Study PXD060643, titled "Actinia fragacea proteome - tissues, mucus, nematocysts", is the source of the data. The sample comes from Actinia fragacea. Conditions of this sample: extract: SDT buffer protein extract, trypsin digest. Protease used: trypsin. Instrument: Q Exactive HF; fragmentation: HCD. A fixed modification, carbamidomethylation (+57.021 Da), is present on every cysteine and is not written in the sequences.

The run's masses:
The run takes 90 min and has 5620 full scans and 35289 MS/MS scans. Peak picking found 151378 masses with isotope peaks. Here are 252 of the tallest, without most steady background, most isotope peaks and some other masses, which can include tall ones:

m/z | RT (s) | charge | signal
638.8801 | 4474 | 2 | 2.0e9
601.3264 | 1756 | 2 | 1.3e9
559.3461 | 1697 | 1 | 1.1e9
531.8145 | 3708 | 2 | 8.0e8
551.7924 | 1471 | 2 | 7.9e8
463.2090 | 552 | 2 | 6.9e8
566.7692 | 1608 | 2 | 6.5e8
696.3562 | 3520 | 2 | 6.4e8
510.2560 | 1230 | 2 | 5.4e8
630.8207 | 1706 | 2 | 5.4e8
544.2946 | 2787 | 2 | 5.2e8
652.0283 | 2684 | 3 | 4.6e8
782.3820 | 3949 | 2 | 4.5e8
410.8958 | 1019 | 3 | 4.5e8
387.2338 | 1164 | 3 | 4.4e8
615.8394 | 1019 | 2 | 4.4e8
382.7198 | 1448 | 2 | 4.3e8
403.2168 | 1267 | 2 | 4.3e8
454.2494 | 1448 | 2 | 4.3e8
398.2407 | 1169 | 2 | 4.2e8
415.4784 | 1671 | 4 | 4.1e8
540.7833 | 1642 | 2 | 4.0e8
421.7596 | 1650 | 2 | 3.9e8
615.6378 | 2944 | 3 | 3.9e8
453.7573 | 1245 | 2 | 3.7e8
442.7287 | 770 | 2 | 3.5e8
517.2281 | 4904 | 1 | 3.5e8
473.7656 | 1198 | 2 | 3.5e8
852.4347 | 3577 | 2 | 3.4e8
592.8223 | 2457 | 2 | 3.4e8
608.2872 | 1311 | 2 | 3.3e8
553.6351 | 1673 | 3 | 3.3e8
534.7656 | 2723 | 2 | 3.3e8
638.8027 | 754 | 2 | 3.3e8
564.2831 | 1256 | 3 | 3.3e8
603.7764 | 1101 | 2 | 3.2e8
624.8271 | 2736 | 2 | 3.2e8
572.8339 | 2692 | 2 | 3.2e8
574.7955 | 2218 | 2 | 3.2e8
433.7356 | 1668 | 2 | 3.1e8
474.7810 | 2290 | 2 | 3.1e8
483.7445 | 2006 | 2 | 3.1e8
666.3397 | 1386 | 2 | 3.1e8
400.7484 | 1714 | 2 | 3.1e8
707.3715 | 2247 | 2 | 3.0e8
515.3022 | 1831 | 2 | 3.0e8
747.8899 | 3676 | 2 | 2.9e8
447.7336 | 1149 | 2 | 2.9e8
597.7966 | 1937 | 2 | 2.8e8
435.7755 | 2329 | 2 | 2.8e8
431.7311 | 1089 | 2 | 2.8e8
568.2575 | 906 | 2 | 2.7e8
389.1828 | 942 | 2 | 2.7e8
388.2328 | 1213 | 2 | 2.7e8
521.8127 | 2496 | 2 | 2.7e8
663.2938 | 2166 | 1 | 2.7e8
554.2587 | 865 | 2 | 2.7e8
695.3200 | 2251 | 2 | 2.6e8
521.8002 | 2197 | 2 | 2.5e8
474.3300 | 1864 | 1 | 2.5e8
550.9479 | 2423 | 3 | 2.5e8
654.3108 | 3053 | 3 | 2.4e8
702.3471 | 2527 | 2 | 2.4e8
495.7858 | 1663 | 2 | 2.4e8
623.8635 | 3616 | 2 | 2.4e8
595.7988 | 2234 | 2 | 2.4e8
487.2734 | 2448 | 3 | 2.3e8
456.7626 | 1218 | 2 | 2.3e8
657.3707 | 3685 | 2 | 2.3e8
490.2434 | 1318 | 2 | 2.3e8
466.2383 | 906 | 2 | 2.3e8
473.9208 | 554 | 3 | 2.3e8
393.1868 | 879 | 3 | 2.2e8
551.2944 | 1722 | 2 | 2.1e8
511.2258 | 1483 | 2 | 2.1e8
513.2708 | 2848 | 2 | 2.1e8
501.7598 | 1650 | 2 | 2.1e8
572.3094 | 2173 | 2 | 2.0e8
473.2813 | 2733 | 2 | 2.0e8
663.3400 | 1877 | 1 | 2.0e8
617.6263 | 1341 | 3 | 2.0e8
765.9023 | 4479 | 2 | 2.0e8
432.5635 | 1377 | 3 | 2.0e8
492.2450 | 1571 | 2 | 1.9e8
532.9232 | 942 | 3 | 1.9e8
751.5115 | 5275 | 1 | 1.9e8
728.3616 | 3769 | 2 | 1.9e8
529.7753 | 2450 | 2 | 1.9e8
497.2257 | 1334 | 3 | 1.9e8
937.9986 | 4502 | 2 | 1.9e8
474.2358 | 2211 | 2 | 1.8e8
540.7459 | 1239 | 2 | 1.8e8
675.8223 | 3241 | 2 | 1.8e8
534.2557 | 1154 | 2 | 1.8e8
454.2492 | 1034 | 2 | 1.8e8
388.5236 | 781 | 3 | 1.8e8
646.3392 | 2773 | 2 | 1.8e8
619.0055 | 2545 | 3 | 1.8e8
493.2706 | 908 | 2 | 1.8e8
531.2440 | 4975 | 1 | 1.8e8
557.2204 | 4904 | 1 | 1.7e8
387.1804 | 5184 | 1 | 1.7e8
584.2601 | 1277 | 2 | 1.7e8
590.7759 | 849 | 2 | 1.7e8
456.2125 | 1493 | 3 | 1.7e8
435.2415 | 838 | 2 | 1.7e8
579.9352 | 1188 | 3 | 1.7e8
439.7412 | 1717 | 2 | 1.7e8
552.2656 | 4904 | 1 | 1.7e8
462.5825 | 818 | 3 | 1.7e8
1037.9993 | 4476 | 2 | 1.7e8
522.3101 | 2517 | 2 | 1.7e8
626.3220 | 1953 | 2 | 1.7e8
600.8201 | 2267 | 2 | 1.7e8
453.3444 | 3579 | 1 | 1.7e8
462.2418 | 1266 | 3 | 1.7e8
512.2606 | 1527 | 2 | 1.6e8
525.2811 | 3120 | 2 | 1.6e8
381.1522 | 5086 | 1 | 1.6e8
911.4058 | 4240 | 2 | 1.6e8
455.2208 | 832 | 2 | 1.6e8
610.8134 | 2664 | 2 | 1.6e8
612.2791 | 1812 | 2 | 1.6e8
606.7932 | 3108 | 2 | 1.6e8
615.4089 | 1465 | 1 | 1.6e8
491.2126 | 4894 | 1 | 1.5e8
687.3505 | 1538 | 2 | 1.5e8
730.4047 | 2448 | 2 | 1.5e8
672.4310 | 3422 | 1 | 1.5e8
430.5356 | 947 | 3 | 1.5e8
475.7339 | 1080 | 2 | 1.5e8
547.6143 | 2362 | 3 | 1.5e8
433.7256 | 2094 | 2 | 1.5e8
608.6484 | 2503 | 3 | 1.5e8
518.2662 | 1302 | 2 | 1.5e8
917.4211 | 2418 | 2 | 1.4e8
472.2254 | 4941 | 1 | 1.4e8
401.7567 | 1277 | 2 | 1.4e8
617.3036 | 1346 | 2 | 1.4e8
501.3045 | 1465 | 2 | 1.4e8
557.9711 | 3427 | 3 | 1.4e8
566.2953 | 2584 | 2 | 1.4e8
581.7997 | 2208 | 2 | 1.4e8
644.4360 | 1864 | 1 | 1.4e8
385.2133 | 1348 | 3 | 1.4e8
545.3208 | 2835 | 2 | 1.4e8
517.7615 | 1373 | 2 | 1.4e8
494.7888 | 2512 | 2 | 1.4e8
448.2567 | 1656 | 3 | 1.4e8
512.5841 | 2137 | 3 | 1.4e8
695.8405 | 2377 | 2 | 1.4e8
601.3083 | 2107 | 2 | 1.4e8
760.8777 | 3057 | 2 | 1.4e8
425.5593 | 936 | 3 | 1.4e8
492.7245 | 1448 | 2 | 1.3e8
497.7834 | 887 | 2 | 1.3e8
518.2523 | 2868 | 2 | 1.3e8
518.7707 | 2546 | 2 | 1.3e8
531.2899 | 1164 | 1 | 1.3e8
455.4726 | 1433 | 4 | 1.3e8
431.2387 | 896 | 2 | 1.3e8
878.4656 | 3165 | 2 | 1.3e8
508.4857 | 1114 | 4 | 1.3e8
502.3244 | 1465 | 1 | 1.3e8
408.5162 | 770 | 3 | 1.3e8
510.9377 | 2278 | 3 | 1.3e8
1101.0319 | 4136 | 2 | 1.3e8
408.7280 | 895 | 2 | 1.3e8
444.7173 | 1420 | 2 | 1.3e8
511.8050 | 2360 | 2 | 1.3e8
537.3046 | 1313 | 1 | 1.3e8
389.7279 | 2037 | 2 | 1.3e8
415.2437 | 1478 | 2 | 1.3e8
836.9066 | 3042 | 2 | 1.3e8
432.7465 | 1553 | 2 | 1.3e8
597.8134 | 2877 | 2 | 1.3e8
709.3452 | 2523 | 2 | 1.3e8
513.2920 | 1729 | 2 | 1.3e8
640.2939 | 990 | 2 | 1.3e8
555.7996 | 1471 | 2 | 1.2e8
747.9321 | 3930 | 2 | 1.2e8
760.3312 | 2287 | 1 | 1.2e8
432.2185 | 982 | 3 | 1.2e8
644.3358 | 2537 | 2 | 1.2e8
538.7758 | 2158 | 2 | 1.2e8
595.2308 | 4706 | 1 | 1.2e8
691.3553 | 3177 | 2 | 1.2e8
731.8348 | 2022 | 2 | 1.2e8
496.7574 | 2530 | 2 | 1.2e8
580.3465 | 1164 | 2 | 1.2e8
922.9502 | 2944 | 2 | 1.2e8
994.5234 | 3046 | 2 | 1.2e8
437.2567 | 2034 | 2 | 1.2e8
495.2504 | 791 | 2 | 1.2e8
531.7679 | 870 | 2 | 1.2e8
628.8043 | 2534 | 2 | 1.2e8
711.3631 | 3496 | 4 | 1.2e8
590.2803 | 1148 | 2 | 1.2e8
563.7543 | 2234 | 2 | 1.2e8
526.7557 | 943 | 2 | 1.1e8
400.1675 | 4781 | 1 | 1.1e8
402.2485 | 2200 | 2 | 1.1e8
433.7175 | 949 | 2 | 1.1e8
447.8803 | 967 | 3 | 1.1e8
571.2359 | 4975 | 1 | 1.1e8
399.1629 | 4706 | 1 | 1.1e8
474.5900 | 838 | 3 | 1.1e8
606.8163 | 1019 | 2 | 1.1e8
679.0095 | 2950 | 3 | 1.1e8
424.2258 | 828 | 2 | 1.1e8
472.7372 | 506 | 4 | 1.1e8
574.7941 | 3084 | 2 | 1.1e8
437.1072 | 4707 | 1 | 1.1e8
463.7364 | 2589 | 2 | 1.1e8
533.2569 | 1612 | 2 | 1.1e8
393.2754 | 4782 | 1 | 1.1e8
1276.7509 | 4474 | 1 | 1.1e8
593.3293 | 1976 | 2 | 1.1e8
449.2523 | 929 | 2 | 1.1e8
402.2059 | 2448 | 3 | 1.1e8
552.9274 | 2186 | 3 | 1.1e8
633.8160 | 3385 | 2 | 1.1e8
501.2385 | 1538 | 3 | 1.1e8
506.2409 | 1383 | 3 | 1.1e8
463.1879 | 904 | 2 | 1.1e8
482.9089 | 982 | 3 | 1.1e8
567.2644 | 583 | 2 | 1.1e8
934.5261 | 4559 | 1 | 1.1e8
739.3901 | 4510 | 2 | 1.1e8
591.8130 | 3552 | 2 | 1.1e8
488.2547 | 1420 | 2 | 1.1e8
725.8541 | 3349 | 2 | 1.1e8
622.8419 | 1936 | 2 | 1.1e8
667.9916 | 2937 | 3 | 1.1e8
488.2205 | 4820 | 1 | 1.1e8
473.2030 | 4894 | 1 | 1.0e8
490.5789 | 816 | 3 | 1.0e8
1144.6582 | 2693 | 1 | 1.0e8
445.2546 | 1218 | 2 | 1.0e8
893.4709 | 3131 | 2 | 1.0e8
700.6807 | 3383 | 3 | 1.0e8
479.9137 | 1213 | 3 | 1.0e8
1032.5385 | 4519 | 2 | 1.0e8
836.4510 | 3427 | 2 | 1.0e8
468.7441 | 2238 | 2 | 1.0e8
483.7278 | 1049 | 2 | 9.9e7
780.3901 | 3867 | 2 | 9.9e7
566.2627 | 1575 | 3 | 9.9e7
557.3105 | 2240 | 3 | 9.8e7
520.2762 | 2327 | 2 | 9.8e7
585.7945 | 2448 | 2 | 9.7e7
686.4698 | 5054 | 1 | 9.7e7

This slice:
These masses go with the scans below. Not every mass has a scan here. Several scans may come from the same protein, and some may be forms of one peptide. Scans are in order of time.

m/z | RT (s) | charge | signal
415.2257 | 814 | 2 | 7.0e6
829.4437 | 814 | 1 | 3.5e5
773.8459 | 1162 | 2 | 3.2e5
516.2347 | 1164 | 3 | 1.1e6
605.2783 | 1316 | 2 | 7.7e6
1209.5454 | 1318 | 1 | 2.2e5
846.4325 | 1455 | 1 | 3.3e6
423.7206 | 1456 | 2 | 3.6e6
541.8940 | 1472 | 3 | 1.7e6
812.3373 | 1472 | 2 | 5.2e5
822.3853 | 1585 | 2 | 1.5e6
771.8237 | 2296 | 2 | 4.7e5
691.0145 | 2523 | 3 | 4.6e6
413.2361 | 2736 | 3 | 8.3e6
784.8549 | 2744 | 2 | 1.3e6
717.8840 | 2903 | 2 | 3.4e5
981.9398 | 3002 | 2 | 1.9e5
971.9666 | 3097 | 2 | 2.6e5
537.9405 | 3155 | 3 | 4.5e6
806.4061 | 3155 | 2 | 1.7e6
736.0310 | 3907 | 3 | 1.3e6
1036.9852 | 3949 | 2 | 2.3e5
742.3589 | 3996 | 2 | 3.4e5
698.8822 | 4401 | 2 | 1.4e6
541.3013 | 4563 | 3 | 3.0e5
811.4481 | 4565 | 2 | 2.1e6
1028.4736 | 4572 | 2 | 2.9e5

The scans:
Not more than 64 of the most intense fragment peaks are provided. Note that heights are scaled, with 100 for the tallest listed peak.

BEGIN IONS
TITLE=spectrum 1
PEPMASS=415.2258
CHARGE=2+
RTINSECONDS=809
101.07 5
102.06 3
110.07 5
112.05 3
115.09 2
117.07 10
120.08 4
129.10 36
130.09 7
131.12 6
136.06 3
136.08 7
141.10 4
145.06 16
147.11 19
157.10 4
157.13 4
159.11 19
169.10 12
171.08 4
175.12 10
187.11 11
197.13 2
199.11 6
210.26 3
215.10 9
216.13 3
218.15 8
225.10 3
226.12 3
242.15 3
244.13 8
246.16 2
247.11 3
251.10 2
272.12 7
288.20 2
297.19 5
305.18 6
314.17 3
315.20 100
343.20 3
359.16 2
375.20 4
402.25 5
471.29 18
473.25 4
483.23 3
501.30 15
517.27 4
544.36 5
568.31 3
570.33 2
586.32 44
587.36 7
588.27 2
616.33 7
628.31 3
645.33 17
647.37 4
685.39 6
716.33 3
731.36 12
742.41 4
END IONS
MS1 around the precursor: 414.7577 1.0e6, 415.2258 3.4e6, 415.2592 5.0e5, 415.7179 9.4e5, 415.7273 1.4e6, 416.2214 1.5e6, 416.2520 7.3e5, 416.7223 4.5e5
Matched peaks: y1 at 147.11, y2 at 218.15, y3 at 315.20, y5 at 471.29, y6 at 586.32, y7 at 685.39, y7++ at 343.20, y8 at 742.41, b2 at 145.06, b3 at 244.13, b4 at 359.16, y1-H2O at 129.10, y1-NH3 at 130.09, y3-H2O at 297.19, y6-H2O at 568.31, b3-H2O at 226.12, a2 at 117.07, a3 at 216.13, int(PA-CO) at 141.10, int(GV) at 157.10, int(PA) at 169.10, int(VD-CO) at 187.11, int(VP) at 197.13, int(VD) at 215.10, int(GVD) at 272.12
Shortlist:
#1 SGVDGVPAK | 99%
From: Lysosomal alpha-glucosidase-like (LOC116308764, A0A6P8J4W8, Actinia tenebrosa)

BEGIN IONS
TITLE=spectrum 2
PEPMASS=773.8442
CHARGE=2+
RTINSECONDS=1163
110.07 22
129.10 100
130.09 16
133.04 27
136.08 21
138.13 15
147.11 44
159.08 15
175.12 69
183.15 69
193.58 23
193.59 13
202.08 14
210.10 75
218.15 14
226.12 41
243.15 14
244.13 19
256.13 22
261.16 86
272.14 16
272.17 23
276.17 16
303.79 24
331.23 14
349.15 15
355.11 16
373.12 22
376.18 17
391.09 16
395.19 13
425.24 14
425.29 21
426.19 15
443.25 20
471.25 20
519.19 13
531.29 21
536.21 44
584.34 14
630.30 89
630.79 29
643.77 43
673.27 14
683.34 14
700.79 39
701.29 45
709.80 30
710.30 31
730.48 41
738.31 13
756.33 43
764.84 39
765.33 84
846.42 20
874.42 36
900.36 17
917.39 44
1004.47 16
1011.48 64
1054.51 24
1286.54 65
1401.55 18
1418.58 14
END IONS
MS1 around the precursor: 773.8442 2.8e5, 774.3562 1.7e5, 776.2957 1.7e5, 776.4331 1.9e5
Matched peaks: y1 at 147.11, y2 at 261.16, y3 at 376.18, y4 at 536.21, y5 at 673.27, y7 at 917.39, b2 at 159.08, b5 at 630.30, b7 at 874.42, b8 at 1011.48, b10 at 1286.54, b10++ at 643.77, b11++ at 700.79, y1-H2O at 129.10, y1-NH3 at 130.09, y2-H2O at 243.15, y2-NH3 at 244.13, y4-NH3 at 519.19, y7-NH3 at 900.36, a7 at 846.42, prec-H2O++ at 764.84, prec-NH3++ at 765.33, imm. H at 110.07, imm. C(cam) at 133.04, b11++ iso1 at 701.29
Shortlist:
#1 TGEWRPFHCDNK | 90%
From: Uncharacterized protein LOC116303434 isoform X1 (LOC116303434, A0A6P8IP60, Actinia tenebrosa)

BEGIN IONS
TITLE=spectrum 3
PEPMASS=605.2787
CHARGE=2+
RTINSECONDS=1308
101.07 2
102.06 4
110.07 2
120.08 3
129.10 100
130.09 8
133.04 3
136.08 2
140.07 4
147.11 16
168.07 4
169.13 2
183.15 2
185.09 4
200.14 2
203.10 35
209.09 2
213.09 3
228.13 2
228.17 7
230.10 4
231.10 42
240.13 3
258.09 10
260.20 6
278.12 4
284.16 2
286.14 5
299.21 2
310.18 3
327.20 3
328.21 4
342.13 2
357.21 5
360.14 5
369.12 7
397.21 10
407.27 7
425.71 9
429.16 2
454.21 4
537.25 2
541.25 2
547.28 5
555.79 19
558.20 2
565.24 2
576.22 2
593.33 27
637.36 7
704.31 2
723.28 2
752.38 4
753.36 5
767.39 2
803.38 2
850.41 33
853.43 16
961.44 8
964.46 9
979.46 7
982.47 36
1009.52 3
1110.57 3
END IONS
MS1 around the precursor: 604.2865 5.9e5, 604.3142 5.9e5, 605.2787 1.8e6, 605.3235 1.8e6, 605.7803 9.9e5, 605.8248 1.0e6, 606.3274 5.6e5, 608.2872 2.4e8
Matched peaks: y1 at 147.11, y2 at 310.18, y3 at 397.21, y5 at 593.33, y6 at 753.36, y7 at 850.41, y7++ at 425.71, y8 at 979.46, b2 at 231.10, b3 at 360.14, y1-H2O at 129.10, y1-NH3 at 130.09, y8-H2O at 961.44, b2-H2O at 213.09, b3-H2O at 342.13, a2 at 203.10, int(PVS) at 284.16, int(PCPV) at 454.21, int(PCPVS) at 541.25, int(PCPVSY) at 704.31, imm. E at 102.06, imm. C(cam) at 133.04, imm. Y at 136.08
Shortlist:
#1 TEEPCPVSYK | 99%
From: Uncharacterized protein LOC116288606 (LOC116288606, A0A6P8H717, Actinia tenebrosa)

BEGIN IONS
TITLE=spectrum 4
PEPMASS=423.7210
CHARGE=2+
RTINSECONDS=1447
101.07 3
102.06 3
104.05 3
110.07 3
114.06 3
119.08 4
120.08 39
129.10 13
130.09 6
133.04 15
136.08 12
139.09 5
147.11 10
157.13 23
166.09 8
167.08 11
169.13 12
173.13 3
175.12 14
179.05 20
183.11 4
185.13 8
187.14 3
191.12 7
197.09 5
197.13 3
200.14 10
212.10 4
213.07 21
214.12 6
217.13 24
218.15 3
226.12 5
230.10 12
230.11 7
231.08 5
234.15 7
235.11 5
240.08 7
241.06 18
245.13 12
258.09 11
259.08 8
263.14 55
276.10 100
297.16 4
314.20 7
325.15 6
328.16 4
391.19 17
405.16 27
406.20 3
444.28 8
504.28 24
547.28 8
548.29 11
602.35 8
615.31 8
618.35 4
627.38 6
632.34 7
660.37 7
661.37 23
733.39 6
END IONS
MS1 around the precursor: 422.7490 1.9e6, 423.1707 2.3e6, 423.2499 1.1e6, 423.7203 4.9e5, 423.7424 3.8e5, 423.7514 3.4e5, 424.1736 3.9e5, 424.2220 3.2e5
Matched peaks: y1 at 175.12, y3 at 391.19, y4 at 504.28, y5 at 632.34, y6 at 733.39, b1 at 114.06, y5-NH3 at 615.31, b2-H2O at 197.09, b3-H2O at 325.15, imm. Q at 101.07, imm. E at 102.06
Shortlist:
#1 (ac)-ATQLSER | 90%
From: Myosin-2 essential light chain-like (LOC116290646, A0A6P8HLU3, Actinia tenebrosa)

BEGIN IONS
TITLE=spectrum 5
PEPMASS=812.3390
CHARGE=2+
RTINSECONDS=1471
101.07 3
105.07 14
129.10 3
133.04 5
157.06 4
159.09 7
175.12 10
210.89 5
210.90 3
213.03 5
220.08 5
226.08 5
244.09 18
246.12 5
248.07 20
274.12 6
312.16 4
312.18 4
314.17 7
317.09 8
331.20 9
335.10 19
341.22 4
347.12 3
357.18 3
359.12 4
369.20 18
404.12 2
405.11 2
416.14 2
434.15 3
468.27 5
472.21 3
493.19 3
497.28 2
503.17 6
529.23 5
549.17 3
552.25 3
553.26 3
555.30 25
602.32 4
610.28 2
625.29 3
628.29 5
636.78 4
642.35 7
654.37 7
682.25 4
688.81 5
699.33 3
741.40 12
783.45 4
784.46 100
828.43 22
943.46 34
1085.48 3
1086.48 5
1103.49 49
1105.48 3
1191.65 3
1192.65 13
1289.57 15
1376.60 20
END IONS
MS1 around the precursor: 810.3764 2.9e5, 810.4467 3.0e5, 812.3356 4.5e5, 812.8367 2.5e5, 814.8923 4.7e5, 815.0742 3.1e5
Matched peaks: y1 at 175.12, y2 at 312.18, y3 at 369.20, y4 at 468.27, y5 at 555.30, y6 at 654.37, y7 at 741.40, y8 at 828.43, y9 at 943.46, y10 at 1103.49, y10++ at 552.25, y11 at 1289.57, y12 at 1376.60, y12++ at 688.81, b2 at 248.07, b3 at 335.10, y10-H2O at 1085.48, y11-NH3++ at 636.78, b3-H2O at 317.09, b4-H2O at 503.17, a2 at 220.08, int(SW-CO) at 246.12, int(SW) at 274.12, int(WC) at 347.12, int(CSW-H2O) at 416.14, int(CSW) at 434.15, int(SWCD) at 549.17, imm. C(cam) at 133.04, imm. W at 159.09
Shortlist:
#1 SCSWCDSSVSVGHR | 99%
From: Uncharacterized protein LOC116303434 isoform X1 (LOC116303434, A0A6P8IP60, Actinia tenebrosa)

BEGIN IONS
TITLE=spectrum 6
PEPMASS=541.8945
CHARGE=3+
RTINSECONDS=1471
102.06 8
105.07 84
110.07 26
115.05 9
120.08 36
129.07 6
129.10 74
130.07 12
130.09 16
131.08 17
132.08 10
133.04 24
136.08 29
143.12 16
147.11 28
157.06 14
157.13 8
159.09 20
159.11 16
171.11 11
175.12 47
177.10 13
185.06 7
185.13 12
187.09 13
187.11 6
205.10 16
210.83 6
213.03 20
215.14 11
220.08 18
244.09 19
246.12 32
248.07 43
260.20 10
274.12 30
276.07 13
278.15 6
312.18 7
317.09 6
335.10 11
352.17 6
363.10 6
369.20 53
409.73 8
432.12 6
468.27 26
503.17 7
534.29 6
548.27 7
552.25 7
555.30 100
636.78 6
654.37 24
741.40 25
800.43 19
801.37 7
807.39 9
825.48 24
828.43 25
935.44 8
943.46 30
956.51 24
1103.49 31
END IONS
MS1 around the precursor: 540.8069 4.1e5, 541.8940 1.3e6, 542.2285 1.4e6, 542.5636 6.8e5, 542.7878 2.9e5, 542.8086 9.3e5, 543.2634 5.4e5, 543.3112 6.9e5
The same neutral mass as scan 5, at another charge and at about the same time. Recurring here: that scan's y4, y5, y6, y7, y8, y9, y10 and y10++.
Matched peaks: y1 at 175.12, y2 at 312.18, y3 at 369.20, y4 at 468.27, y5 at 555.30, y5++ at 278.15, y6 at 654.37, y7 at 741.40, y8 at 828.43, y9 at 943.46, y10 at 1103.49, y10++ at 552.25, b2 at 248.07, b3 at 335.10, y3-NH3 at 352.17, y11-NH3++ at 636.78, b3-H2O at 317.09, b4-H2O at 503.17, a2 at 220.08, int(SV-CO) at 159.11, int(SV) at 187.11, int(SW-CO) at 246.12, int(SW) at 274.12, int(CD) at 276.07, int(CDS) at 363.10, imm. H at 110.07, imm. C(cam) at 133.04, imm. W at 159.09
Shortlist:
#1 SCSWCDSSVSVGHR | 99%
From: Uncharacterized protein LOC116303434 isoform X1 (LOC116303434, A0A6P8IP60, Actinia tenebrosa)

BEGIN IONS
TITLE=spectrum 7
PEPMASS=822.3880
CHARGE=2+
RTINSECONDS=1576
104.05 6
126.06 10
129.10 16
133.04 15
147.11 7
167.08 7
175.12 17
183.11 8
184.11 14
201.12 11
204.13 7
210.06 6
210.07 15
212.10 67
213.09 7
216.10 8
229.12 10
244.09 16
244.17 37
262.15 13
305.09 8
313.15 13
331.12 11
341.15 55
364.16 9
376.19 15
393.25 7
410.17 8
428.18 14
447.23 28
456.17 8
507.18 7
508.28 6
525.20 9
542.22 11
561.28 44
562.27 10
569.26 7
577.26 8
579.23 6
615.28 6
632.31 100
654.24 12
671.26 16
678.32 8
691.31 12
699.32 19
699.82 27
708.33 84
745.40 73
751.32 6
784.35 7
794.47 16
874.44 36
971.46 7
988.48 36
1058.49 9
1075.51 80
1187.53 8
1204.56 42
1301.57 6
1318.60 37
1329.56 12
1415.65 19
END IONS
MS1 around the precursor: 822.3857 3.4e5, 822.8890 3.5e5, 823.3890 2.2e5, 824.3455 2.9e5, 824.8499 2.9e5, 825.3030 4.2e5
Matched peaks: y1 at 175.12, y2 at 262.15, y3 at 376.19, y4 at 447.23, y5 at 561.28, y6 at 632.31, y7 at 745.40, y8 at 874.44, y9 at 988.48, y10 at 1075.51, y11 at 1204.56, y12 at 1318.60, y13 at 1415.65, y13++ at 708.33, b2 at 229.12, b5 at 569.26, y6-NH3 at 615.28, y9-NH3 at 971.46, y10-NH3 at 1058.49, y11-NH3 at 1187.53, y12-NH3 at 1301.57, y13-H2O++ at 699.32, y13-NH3++ at 699.82, a2 at 201.12, int(PN-CO) at 184.11, int(PN) at 212.10, int(DP) at 213.09, int(NE-CO) at 216.10, int(NE) at 244.09, int(NES) at 331.12, int(PNE) at 341.15, int(PNES) at 428.18, int(DPNE) at 456.17, int(PNESN) at 542.22, int(PNESNE) at 671.26
Shortlist:
#1 LDPNESNEIANANSR | 99%
From: Ribosomal protein L19 (LOC116290129, A0A6P8HJW1, Actinia tenebrosa)

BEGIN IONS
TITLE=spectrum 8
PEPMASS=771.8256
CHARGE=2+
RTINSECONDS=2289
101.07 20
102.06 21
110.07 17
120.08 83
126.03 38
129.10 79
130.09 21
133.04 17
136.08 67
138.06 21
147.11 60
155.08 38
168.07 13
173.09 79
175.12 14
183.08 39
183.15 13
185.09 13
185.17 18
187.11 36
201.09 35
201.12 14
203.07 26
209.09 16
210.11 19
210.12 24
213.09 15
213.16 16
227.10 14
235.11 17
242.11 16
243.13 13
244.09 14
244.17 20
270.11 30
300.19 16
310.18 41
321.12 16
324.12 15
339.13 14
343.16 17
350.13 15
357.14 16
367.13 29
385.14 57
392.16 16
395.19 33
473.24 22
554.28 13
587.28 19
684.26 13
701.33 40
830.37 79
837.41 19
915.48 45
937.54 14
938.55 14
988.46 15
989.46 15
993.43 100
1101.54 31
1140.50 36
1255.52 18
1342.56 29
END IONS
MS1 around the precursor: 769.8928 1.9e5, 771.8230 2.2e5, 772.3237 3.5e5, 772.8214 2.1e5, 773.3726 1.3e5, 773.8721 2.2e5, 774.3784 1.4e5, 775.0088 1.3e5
Matched peaks: y1 at 147.11, y2 at 310.18, y3 at 473.24, y4 at 587.28, y5 at 701.33, y6 at 830.37, y7 at 993.43, y8 at 1140.50, y9 at 1255.52, y10 at 1342.56, b2 at 201.09, y1-H2O at 129.10, y1-NH3 at 130.09, b2-H2O at 183.08, b3-H2O at 270.11, b4-H2O at 385.14, a1 at 102.06, a2 at 173.09, int(SD) at 203.07, int(EN) at 244.09, int(SDF) at 350.13, int(NNY) at 392.16, imm. F at 120.08, imm. Y at 136.08
Shortlist:
#1 EASDFYENNYYK | 99%
From: Uncharacterized protein LOC116303434 isoform X1 (LOC116303434, A0A6P8IP60, Actinia tenebrosa)

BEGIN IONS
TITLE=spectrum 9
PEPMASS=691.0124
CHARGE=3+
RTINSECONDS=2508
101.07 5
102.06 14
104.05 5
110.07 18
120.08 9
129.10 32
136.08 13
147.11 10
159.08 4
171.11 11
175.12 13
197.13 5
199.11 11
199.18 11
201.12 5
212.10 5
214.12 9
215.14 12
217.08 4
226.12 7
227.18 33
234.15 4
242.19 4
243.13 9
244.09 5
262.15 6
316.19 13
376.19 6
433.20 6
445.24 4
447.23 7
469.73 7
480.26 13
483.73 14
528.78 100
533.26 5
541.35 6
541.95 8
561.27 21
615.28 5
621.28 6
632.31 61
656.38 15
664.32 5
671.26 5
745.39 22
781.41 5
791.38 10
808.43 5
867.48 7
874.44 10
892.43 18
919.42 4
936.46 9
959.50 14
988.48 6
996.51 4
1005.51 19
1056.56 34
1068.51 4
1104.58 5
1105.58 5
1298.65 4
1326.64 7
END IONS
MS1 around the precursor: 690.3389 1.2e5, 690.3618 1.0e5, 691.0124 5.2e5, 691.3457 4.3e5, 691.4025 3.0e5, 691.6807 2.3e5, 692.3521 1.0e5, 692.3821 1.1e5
Relative to scan 7, the neutral mass is about 427.25 Da heavier. Shared peaks include scan 7's y2, y3, y4, y5, y6, y7, y8 and y9. Shifted by that mass: that scan's b2 to 656.38 (b5 here), b5 to 996.51 (b8 here).
Matched peaks: y1 at 175.12, y2 at 262.15, y3 at 376.19, y4 at 447.23, y5 at 561.27, y6 at 632.31, y7 at 745.39, y8 at 874.44, y9 at 988.48, b2 at 242.19, b4 at 541.35, b5 at 656.38, b7 at 867.48, b8 at 996.51, b11 at 1326.64, y6-NH3 at 615.28, a11 at 1298.65, int(PNESNE) at 671.26, imm. E at 102.06
Shortlist:
#1 KIWLDPNESNEIANANSR | 99%
From: Ribosomal protein L19 (LOC116290129, A0A6P8HJW1, Actinia tenebrosa)

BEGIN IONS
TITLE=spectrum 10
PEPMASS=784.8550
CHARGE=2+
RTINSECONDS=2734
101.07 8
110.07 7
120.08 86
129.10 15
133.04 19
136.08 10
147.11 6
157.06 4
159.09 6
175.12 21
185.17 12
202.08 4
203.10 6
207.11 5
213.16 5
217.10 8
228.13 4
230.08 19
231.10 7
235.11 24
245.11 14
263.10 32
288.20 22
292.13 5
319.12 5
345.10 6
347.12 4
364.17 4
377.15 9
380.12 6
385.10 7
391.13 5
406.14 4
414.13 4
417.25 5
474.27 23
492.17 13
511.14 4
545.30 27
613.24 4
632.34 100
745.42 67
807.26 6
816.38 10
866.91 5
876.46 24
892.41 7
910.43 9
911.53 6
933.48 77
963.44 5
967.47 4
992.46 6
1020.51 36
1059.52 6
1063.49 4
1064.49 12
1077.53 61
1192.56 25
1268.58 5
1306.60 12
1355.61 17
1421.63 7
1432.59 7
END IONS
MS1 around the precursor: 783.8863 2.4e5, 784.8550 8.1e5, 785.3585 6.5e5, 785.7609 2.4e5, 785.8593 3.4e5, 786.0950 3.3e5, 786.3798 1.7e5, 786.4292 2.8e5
Matched peaks: y1 at 175.12, y2 at 288.20, y3 at 417.25, y4 at 474.27, y5 at 545.30, y6 at 632.34, y7 at 745.42, y8 at 876.46, y9 at 933.48, y10 at 1020.51, y11 at 1077.53, y12 at 1192.56, y13 at 1306.60, y14 at 1421.63, b2 at 263.10, b3 at 377.15, b4 at 492.17, y11-H2O at 1059.52, b8-NH3 at 807.26, a2 at 235.11, int(GSG) at 202.08, int(DN) at 230.08, int(DND) at 345.10, imm. F at 120.08
Shortlist:
#1 FDNDGSGMISAGELR | 99%
From: Myosin-2 essential light chain-like (LOC116290646, A0A6P8HLU3, Actinia tenebrosa)

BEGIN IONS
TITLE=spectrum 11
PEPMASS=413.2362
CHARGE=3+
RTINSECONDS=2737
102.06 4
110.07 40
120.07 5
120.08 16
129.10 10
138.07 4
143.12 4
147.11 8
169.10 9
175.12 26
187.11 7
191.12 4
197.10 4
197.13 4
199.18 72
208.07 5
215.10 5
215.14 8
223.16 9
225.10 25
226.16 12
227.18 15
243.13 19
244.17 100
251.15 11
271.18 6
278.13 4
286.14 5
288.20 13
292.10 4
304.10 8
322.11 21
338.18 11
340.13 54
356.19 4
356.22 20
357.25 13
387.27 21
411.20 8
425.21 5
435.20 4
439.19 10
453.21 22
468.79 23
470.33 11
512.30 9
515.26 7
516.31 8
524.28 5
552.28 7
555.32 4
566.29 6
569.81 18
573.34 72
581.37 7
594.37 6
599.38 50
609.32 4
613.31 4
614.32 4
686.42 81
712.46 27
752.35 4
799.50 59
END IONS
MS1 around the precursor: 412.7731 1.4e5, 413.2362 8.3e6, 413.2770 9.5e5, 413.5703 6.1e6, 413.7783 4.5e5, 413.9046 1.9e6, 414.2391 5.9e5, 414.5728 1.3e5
Matched peaks: y1 at 175.12, y2 at 288.20, y3 at 387.27, y4 at 516.31, y5 at 573.34, y6 at 686.42, y7 at 799.50, y8++ at 468.79, y9++ at 512.30, y10++ at 569.81, b2 at 215.10, b4 at 439.19, b5 at 552.28, y2-NH3 at 271.18, y5-H2O at 555.32, a2 at 187.11, a4 at 411.20, a5 at 524.28, int(GEV) at 286.14, int(DSH-H2O) at 322.11, int(SHL) at 338.18, int(DSH) at 340.13, int(DSHL) at 453.21, imm. E at 102.06, imm. H at 110.07
Shortlist:
#1 VDSHLLGEVLR | 99%
From: Myosin-2 essential light chain-like (LOC116290646, A0A6P8HLU3, Actinia tenebrosa)
Likely co-fragmented peptide: IIELLPK [z=2] - y1 at 147.11, b2 at 227.18, y2 at 244.17, b3 at 356.22, y3 at 357.25, y4 at 470.33, y5 at 599.38, y6 at 712.46

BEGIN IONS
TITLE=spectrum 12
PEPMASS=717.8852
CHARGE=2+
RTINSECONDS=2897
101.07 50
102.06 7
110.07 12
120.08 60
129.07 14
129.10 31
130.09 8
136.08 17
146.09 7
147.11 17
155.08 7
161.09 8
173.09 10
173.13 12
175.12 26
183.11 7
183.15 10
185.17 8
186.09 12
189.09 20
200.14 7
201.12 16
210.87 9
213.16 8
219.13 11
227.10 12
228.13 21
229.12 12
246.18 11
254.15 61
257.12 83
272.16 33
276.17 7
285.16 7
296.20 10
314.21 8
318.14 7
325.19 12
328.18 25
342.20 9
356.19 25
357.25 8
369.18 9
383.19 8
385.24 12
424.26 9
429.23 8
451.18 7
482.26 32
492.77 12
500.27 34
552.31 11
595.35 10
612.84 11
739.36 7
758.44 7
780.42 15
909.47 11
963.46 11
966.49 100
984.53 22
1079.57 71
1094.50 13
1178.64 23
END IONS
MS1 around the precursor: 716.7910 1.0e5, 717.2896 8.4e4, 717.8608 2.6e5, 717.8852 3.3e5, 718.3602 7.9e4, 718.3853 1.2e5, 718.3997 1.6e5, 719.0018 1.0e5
Matched peaks: y1 at 175.12, y4 at 552.31, y6 at 780.42, y7 at 909.47, y8 at 966.49, y9 at 1079.57, y10 at 1178.64, b2 at 129.07, b3 at 257.12, b4 at 356.19, a2 at 101.07, int(GQV) at 285.16, imm. E at 102.06, imm. Y at 136.08
Shortlist:
#1 AGQVLGEEVYTLR | 99%
From: Spermatogenesis-associated protein 20-like (LOC116302051, A0A6P8IKZ6, Actinia tenebrosa)

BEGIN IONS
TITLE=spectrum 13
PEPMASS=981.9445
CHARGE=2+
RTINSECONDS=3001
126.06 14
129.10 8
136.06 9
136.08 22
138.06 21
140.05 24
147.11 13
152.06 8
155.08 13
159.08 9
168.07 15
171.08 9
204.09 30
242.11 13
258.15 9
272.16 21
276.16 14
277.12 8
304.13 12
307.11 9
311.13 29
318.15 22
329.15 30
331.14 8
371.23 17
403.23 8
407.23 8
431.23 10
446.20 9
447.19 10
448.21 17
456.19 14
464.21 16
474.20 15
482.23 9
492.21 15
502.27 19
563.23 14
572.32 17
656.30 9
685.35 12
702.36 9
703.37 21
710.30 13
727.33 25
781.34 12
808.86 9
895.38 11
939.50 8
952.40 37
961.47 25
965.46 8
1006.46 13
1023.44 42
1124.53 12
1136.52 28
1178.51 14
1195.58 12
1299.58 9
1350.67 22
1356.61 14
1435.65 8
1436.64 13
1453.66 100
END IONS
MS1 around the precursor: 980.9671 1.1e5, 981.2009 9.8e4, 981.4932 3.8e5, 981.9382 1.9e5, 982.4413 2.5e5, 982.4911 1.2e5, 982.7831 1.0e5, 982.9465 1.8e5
Matched peaks: y1 at 147.11, y2 at 276.16, y4 at 448.21, y5 at 563.23, y6 at 710.30, y7 at 781.34, y8 at 895.38, y9 at 952.40, y10 at 1023.44, y11 at 1136.52, y12 at 1299.58, y13 at 1356.61, y14 at 1453.66, y14++ at 727.33, y15++ at 808.86, b2 at 159.08, y1-H2O at 129.10, y2-H2O at 258.15, y14-H2O at 1435.65, y14-NH3 at 1436.64, b3-H2O at 242.11, b4-H2O at 329.15, b5-H2O at 492.21, int(PG) at 155.08, int(YPG) at 318.15, int(PGYL) at 431.23, int(PGYLA) at 502.27, imm. Y at 136.08
Shortlist:
#1 ASTSYPGYLAGNAFDGDEK | 99%
From: Uncharacterized protein LOC116303434 isoform X1 (LOC116303434, A0A6P8IP60, Actinia tenebrosa)

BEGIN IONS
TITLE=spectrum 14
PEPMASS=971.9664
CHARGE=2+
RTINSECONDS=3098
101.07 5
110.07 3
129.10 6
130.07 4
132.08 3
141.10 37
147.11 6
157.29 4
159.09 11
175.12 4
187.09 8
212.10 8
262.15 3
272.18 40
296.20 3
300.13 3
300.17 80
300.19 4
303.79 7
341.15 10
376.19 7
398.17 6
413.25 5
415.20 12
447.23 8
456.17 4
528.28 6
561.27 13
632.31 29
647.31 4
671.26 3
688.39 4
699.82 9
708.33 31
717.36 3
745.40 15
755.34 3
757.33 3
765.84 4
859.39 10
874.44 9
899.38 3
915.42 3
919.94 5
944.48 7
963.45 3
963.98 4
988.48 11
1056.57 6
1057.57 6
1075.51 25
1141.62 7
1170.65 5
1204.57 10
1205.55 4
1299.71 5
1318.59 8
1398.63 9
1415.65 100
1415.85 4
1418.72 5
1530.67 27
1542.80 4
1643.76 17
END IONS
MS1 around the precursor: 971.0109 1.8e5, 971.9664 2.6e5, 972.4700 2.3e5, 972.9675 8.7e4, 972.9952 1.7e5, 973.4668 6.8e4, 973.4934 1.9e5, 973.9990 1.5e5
Compared with scan 9, this peptide measures about 128.10 Da lighter. The peaks in common include scan 9's y2, y3, y4, y5, y6, y7, y8 and y9. Shifted by that mass: scan 9's b4 to 413.25 (b3 here), b5 to 528.28 (b4 here).
Matched peaks: y1 at 175.12, y2 at 262.15, y3 at 376.19, y4 at 447.23, y5 at 561.27, y6 at 632.31, y7 at 745.40, y8 at 874.44, y9 at 988.48, y10 at 1075.51, y12 at 1318.59, y13 at 1415.65, y13++ at 708.33, y14 at 1530.67, y14++ at 765.84, y15 at 1643.76, y16++ at 915.42, b2 at 300.17, b3 at 413.25, b4 at 528.28, y13-NH3 at 1398.63, y13-NH3++ at 699.82, y14-NH3++ at 757.33, a2 at 272.18, prec-NH3++ at 963.45, int(PN) at 212.10, int(NAN) at 300.13, int(PNE) at 341.15, int(WLD) at 415.20, int(DPNE) at 456.17, int(PNESNE) at 671.26, imm. W at 159.09
Shortlist:
#1 IWLDPNESNEIANANSR | 99%
From: Ribosomal protein L19 (LOC116290129, A0A6P8HJW1, Actinia tenebrosa)

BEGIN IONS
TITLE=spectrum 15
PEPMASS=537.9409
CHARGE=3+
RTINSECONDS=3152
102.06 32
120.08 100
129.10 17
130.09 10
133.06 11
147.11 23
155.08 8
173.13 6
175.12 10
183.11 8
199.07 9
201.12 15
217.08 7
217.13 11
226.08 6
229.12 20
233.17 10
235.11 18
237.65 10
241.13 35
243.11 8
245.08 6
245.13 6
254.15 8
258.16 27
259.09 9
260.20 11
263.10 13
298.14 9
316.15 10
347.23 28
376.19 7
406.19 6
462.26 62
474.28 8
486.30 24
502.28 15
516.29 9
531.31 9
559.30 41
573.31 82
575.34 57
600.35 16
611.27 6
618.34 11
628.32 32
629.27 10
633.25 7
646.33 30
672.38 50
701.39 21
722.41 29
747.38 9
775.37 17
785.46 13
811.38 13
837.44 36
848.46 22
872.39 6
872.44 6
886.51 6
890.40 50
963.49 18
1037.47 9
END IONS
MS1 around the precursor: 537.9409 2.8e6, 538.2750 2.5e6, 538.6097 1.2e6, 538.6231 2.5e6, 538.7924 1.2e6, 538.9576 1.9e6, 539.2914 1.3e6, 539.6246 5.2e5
Matched peaks: y1 at 147.11, y2 at 260.20, y3 at 347.23, y4 at 462.26, y5 at 575.34, y6 at 722.41, y7 at 837.44, b2 at 258.16, b4 at 502.28, b5 at 559.30, b6 at 646.33, b7 at 775.37, b8 at 890.40, b9 at 1037.47, y1-H2O at 129.10, y1-NH3 at 130.09, b2-NH3 at 241.13, b6-H2O at 628.32, b8-H2O at 872.39, a4 at 474.28, a5 at 531.31, a6 at 618.34, a7 at 747.38, int(SL-CO) at 173.13, int(SL-H2O) at 183.11, int(SE-H2O) at 199.07, int(SL) at 201.12, int(SE) at 217.08, int(PF-CO) at 217.13, int(ID) at 229.12, int(DF-CO) at 235.11, int(ED) at 245.08, int(PF) at 245.13, int(DF) at 263.10, int(IDS-H2O) at 298.14, int(IDS) at 316.15, int(DFI) at 376.19, int(PFGSED) at 633.25, imm. E at 102.06, imm. F at 120.08
Shortlist:
#1 TRPFGSEDFIDSLK | 99%
From: Myosin-2 essential light chain-like (LOC116290646, A0A6P8HLU3, Actinia tenebrosa)
Likely co-fragmented peptide: QLEEEVTLVGNNLR [z=3] - y1 at 175.12, y4 at 516.29, y5 at 573.31, y6 at 672.38, y7 at 785.46, y8 at 886.51

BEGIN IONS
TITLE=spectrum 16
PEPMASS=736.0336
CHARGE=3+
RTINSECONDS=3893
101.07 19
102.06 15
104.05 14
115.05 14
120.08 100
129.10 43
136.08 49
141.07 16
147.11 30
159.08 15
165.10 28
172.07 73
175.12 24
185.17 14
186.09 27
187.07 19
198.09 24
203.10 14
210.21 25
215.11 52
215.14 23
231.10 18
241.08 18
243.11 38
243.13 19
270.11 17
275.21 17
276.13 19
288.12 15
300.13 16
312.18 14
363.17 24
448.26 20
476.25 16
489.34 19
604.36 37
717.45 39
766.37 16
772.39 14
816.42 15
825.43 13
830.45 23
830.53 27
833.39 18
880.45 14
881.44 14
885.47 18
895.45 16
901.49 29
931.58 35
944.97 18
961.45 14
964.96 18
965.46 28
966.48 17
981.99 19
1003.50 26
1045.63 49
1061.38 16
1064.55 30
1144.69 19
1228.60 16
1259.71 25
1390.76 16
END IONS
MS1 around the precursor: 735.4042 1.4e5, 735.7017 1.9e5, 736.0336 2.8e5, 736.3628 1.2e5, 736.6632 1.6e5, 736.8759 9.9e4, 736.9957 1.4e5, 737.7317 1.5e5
Matched peaks: no ion series assigned
Shortlist: no peptide assigned

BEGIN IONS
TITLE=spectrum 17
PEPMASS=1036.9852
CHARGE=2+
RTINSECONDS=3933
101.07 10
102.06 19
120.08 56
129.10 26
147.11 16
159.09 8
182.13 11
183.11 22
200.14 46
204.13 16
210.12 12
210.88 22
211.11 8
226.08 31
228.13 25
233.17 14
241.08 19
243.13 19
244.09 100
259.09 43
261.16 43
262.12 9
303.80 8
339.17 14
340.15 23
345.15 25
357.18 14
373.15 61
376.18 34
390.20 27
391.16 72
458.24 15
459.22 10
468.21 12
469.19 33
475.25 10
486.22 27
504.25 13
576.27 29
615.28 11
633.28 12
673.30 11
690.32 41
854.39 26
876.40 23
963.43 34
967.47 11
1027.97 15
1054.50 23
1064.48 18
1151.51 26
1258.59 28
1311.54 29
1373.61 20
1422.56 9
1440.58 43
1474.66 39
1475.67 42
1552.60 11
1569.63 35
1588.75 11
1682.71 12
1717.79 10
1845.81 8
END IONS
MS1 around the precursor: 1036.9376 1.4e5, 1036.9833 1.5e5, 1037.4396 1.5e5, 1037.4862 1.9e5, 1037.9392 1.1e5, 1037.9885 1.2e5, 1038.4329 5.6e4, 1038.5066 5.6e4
Matched peaks: y1 at 147.11, y2 at 204.13, y4 at 376.18, y5 at 475.25, y8 at 854.39, y9 at 967.47, y10 at 1054.50, y12 at 1258.59, y13 at 1373.61, y14 at 1474.66, y17 at 1845.81, b2 at 228.13, b3 at 357.18, b4 at 486.22, y1-H2O at 129.10, b2-H2O at 210.12, b2-NH3 at 211.11, b3-H2O at 339.17, b3-NH3 at 340.15, b4-H2O at 468.21, b4-NH3 at 469.19, a1 at 101.07, a2 at 200.14, prec-H2O++ at 1027.97, imm. E at 102.06, imm. F at 120.08, y14 iso1 at 1475.67
Shortlist:
#1 QVEEITDGFSLYDTVGDGK | 98%
From: Myosin-2 essential light chain-like (LOC116290646, A0A6P8HLU3, Actinia tenebrosa)

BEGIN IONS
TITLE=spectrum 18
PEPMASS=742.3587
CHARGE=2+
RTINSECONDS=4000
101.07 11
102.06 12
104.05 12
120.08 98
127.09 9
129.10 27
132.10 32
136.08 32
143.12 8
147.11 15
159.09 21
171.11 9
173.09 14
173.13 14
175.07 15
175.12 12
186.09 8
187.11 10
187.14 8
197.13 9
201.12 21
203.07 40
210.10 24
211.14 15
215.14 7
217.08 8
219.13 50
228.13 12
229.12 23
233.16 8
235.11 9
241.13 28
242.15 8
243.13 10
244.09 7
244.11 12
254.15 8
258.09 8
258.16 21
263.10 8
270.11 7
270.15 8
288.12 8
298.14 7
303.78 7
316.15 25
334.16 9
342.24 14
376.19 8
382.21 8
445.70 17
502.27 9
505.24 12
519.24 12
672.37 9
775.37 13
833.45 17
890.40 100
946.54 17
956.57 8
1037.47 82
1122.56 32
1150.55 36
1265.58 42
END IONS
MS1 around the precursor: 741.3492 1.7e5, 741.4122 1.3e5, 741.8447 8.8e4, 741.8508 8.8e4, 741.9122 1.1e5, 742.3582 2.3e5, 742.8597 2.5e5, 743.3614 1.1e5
Against scan 15, the neutral mass is about 128.10 Da lighter. Shared peaks include that scan's b2, b4, b7, b8 and b9. Shifted by that mass: scan 15's y2 to 132.10 (y1 here), y3 to 219.13 (y2 here), y4 to 334.16 (y3 here).
Matched peaks: y1 at 132.10, y2 at 219.13, y3 at 334.16, b2 at 258.16, b4 at 502.27, b7 at 775.37, b8 at 890.40, b8++ at 445.70, b9 at 1037.47, b9++ at 519.24, b10 at 1150.55, b11 at 1265.58, y2-H2O at 201.12, y3-H2O at 316.15, b2-NH3 at 241.13, a10 at 1122.56, int(DS-CO) at 175.07, int(DS) at 203.07, int(SE) at 217.08, int(ID) at 229.12, int(DF-CO) at 235.11, int(DF) at 263.10, int(DFI) at 376.19, imm. E at 102.06, imm. F at 120.08
Shortlist:
#1 TRPFGSEDFIDSL | 99%
From: Myosin-2 essential light chain-like (LOC116290646, A0A6P8HLU3, Actinia tenebrosa)

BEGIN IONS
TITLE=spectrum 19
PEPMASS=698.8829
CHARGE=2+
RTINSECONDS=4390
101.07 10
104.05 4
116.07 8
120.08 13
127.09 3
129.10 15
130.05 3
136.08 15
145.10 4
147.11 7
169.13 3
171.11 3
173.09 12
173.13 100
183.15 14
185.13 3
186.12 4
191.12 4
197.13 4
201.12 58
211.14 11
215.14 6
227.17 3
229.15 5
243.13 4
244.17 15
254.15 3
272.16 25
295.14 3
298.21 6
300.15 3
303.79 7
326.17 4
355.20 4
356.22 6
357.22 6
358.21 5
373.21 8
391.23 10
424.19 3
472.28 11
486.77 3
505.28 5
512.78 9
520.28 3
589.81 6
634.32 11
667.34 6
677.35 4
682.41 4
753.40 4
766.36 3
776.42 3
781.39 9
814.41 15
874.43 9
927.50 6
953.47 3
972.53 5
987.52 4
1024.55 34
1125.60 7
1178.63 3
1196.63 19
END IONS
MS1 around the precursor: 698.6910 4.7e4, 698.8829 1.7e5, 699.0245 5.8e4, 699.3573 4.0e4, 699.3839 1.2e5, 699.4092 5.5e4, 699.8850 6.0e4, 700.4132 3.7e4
Matched peaks: y1 at 147.11, y2 at 244.17, y3 at 391.23, y4 at 520.28, y5 at 667.34, y6 at 814.41, y7 at 927.50, y8 at 1024.55, y8++ at 512.78, y9 at 1125.60, y10 at 1196.63, b2 at 201.12, b3 at 272.16, b4 at 373.21, y1-H2O at 129.10, y10-H2O at 1178.63, y10-H2O++ at 589.81, b3-H2O at 254.15, b4-H2O at 355.20, a2 at 173.13, int(AT-CO) at 145.10, int(VA) at 171.11, int(AT) at 173.09, int(PL-CO) at 183.15, int(PL) at 211.14, int(FF) at 295.14, int(PLF) at 358.21, int(FFE) at 424.19, int(PLFF) at 505.28, int(PLFFE) at 634.32, int(PLFFEF) at 781.39, imm. F at 120.08
Shortlist:
#1 TVATPLFFEFPK | 99%
From: Lysosomal alpha-glucosidase-like (LOC116308764, A0A6P8J4W8, Actinia tenebrosa)

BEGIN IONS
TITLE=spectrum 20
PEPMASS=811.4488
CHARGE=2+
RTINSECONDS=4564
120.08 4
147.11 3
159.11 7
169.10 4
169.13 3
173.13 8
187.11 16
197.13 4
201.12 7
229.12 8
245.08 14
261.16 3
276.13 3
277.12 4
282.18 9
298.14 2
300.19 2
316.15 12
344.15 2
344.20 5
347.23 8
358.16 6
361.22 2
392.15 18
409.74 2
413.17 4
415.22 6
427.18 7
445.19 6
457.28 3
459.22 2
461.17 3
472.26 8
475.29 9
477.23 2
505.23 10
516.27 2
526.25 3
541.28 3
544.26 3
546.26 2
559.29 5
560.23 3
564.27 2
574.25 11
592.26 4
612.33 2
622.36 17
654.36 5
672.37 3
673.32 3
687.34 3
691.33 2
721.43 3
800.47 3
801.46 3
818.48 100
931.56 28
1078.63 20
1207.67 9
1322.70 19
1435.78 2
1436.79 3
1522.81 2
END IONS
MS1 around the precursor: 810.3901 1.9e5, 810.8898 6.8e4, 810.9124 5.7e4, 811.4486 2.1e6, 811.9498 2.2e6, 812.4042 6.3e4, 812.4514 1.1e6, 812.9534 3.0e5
Matched peaks: y1 at 147.11, y3 at 347.23, y4 at 475.29, y5 at 622.36, y6 at 721.43, y7 at 818.48, y7++ at 409.74, y8 at 931.56, y9 at 1078.63, y10 at 1207.67, y11 at 1322.70, y12 at 1435.78, y13 at 1522.81, b2 at 187.11, b3 at 300.19, b4 at 415.22, b5 at 544.26, b6 at 691.33, y4-H2O at 457.28, y7-H2O at 800.47, y7-NH3 at 801.46, b2-H2O at 169.10, b3-H2O at 282.18, b5-H2O at 526.25, b6-H2O at 673.32, a2 at 159.11, a5 at 516.27, int(PV-CO) at 169.13, int(SI-CO) at 173.13, int(PV) at 197.13, int(SI) at 201.12, int(ID) at 229.12, int(DE) at 245.08, int(FL) at 261.16, int(FQ) at 276.13, int(EF) at 277.12, int(SID-H2O) at 298.14, int(SID) at 316.15, int(PVF) at 344.20, int(IDE) at 358.16, int(DEF) at 392.15, int(SIDE) at 445.19, int(PVFQ) at 472.26, int(IDEF) at 505.23, int(PVFQS) at 559.29, int(PVFQSL) at 672.37, imm. F at 120.08, y12 iso1 at 1436.79
Shortlist:
#1 VSIDEFLPVFQSLK | 99%
From: Myosin-2 essential light chain-like (LOC116290646, A0A6P8HLU3, Actinia tenebrosa)

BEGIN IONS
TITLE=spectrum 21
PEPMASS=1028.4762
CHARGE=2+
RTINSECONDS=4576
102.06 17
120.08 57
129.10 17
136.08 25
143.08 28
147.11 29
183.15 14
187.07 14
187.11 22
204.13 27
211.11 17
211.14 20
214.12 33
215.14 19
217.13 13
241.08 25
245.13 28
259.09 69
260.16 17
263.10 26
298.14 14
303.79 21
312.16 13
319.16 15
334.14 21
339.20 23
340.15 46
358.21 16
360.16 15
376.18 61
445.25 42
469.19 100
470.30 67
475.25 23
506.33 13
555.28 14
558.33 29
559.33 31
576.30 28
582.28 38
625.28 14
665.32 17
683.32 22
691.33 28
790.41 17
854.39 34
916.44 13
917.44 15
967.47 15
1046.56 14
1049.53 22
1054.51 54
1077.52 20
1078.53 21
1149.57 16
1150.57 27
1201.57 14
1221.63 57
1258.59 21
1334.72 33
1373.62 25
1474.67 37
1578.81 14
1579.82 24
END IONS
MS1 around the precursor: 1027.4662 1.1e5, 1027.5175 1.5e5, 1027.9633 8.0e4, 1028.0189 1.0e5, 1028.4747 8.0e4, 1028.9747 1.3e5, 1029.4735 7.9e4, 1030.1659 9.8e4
Against scan 17, the neutral mass is about 17.02 Da lighter. The peaks in common include scan 17's y4, y5, y8, y9, y10, y12, y13 and y14. Shifted by that mass: that scan's b3 to 340.15, b4 to 469.19.
Matched peaks: y1 at 147.11, y2 at 204.13, y3 at 319.16, y4 at 376.18, y5 at 475.25, y6 at 576.30, y7 at 691.33, y8 at 854.39, y9 at 967.47, y10 at 1054.51, y11 at 1201.57, y12 at 1258.59, y13 at 1373.62, y14 at 1474.67, b2 at 211.11, b3 at 340.15, b4 at 469.19, b5 at 582.28, b6 at 683.32, y1-H2O at 129.10, y2-NH3 at 187.11, b6-H2O at 665.32, a3 at 312.16, int(IT) at 215.14, int(EE-H2O) at 241.08, int(EE) at 259.09, imm. E at 102.06, imm. F at 120.08, imm. Y at 136.08
Shortlist:
#1 (pyro)-QVEEITDGFSLYDTVGDGK | 99%
From: Myosin-2 essential light chain-like (LOC116290646, A0A6P8HLU3, Actinia tenebrosa)

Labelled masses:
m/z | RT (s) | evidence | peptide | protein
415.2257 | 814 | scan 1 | SGVDGVPAK | Lysosomal alpha-glucosidase-like (A0A6P8J4W8)
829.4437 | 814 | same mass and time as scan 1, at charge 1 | SGVDGVPAK | Lysosomal alpha-glucosidase-like (A0A6P8J4W8)
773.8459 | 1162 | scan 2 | TGEWRPFHCDNK | Uncharacterized protein LOC116303434 isoform X1 (A0A6P8IP60)
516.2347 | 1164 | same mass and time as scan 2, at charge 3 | TGEWRPFHCDNK | Uncharacterized protein LOC116303434 isoform X1 (A0A6P8IP60)
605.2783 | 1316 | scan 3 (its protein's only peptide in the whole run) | TEEPCPVSYK | Uncharacterized protein LOC116288606 (A0A6P8H717) (rests on one peptide)
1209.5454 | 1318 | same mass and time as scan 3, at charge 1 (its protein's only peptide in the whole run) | TEEPCPVSYK | Uncharacterized protein LOC116288606 (A0A6P8H717) (rests on one peptide)
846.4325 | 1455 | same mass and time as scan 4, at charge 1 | (ac)-ATQLSER | Myosin-2 essential light chain-like (A0A6P8HLU3)
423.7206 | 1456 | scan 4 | (ac)-ATQLSER | Myosin-2 essential light chain-like (A0A6P8HLU3)
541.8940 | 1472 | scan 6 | SCSWCDSSVSVGHR | Uncharacterized protein LOC116303434 isoform X1 (A0A6P8IP60)
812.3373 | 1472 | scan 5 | SCSWCDSSVSVGHR | Uncharacterized protein LOC116303434 isoform X1 (A0A6P8IP60)
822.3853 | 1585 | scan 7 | LDPNESNEIANANSR | Ribosomal protein L19 (A0A6P8HJW1)
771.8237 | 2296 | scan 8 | EASDFYENNYYK | Uncharacterized protein LOC116303434 isoform X1 (A0A6P8IP60)
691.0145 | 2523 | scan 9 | KIWLDPNESNEIANANSR | Ribosomal protein L19 (A0A6P8HJW1)
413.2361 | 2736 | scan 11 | VDSHLLGEVLR | Myosin-2 essential light chain-like (A0A6P8HLU3)
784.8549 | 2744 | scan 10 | FDNDGSGMISAGELR | Myosin-2 essential light chain-like (A0A6P8HLU3)
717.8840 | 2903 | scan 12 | AGQVLGEEVYTLR | Spermatogenesis-associated protein 20-like (A0A6P8IKZ6)
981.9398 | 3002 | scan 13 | ASTSYPGYLAGNAFDGDEK | Uncharacterized protein LOC116303434 isoform X1 (A0A6P8IP60)
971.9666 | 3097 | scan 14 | IWLDPNESNEIANANSR | Ribosomal protein L19 (A0A6P8HJW1)
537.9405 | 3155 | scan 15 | TRPFGSEDFIDSLK | Myosin-2 essential light chain-like (A0A6P8HLU3)
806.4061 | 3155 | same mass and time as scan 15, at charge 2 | TRPFGSEDFIDSLK | Myosin-2 essential light chain-like (A0A6P8HLU3)
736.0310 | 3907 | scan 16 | unknown | -
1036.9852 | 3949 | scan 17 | QVEEITDGFSLYDTVGDGK | Myosin-2 essential light chain-like (A0A6P8HLU3)
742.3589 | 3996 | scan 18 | TRPFGSEDFIDSL | Myosin-2 essential light chain-like (A0A6P8HLU3)
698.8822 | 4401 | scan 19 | TVATPLFFEFPK | Lysosomal alpha-glucosidase-like (A0A6P8J4W8)
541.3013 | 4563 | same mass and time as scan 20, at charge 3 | VSIDEFLPVFQSLK | Myosin-2 essential light chain-like (A0A6P8HLU3)
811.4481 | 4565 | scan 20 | VSIDEFLPVFQSLK | Myosin-2 essential light chain-like (A0A6P8HLU3)
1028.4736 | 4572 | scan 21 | (pyro)-QVEEITDGFSLYDTVGDGK | Myosin-2 essential light chain-like (A0A6P8HLU3)

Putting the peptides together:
- Scans 1 and 19: 2 peptides of Lysosomal alpha-glucosidase-like (LOC116308764, A0A6P8J4W8, Actinia tenebrosa). These scans cover residues 683-694 and 796-804 of its 905 residues.
- Scans 2, 5, 6, 8 and 13: 4 peptides of Uncharacterized protein LOC116303434 isoform X1 (LOC116303434, A0A6P8IP60, Actinia tenebrosa). These scans cover residues 306-319, 359-377, 427-438 and 570-581 of its 720 residues.
- Scans 4, 10, 11, 15, 17, 18, 20 and 21: 7 peptides of Myosin-2 essential light chain-like (LOC116290646, A0A6P8HLU3, Actinia tenebrosa). These scans cover residues 2-38, 64-77, 80-93 and 95-109 of its 150 residues.
- Scans 7, 9 and 14: 3 peptides of Ribosomal protein L19 (LOC116290129, A0A6P8HJW1, Actinia tenebrosa). These scans cover residues 21-38 of its 197 residues.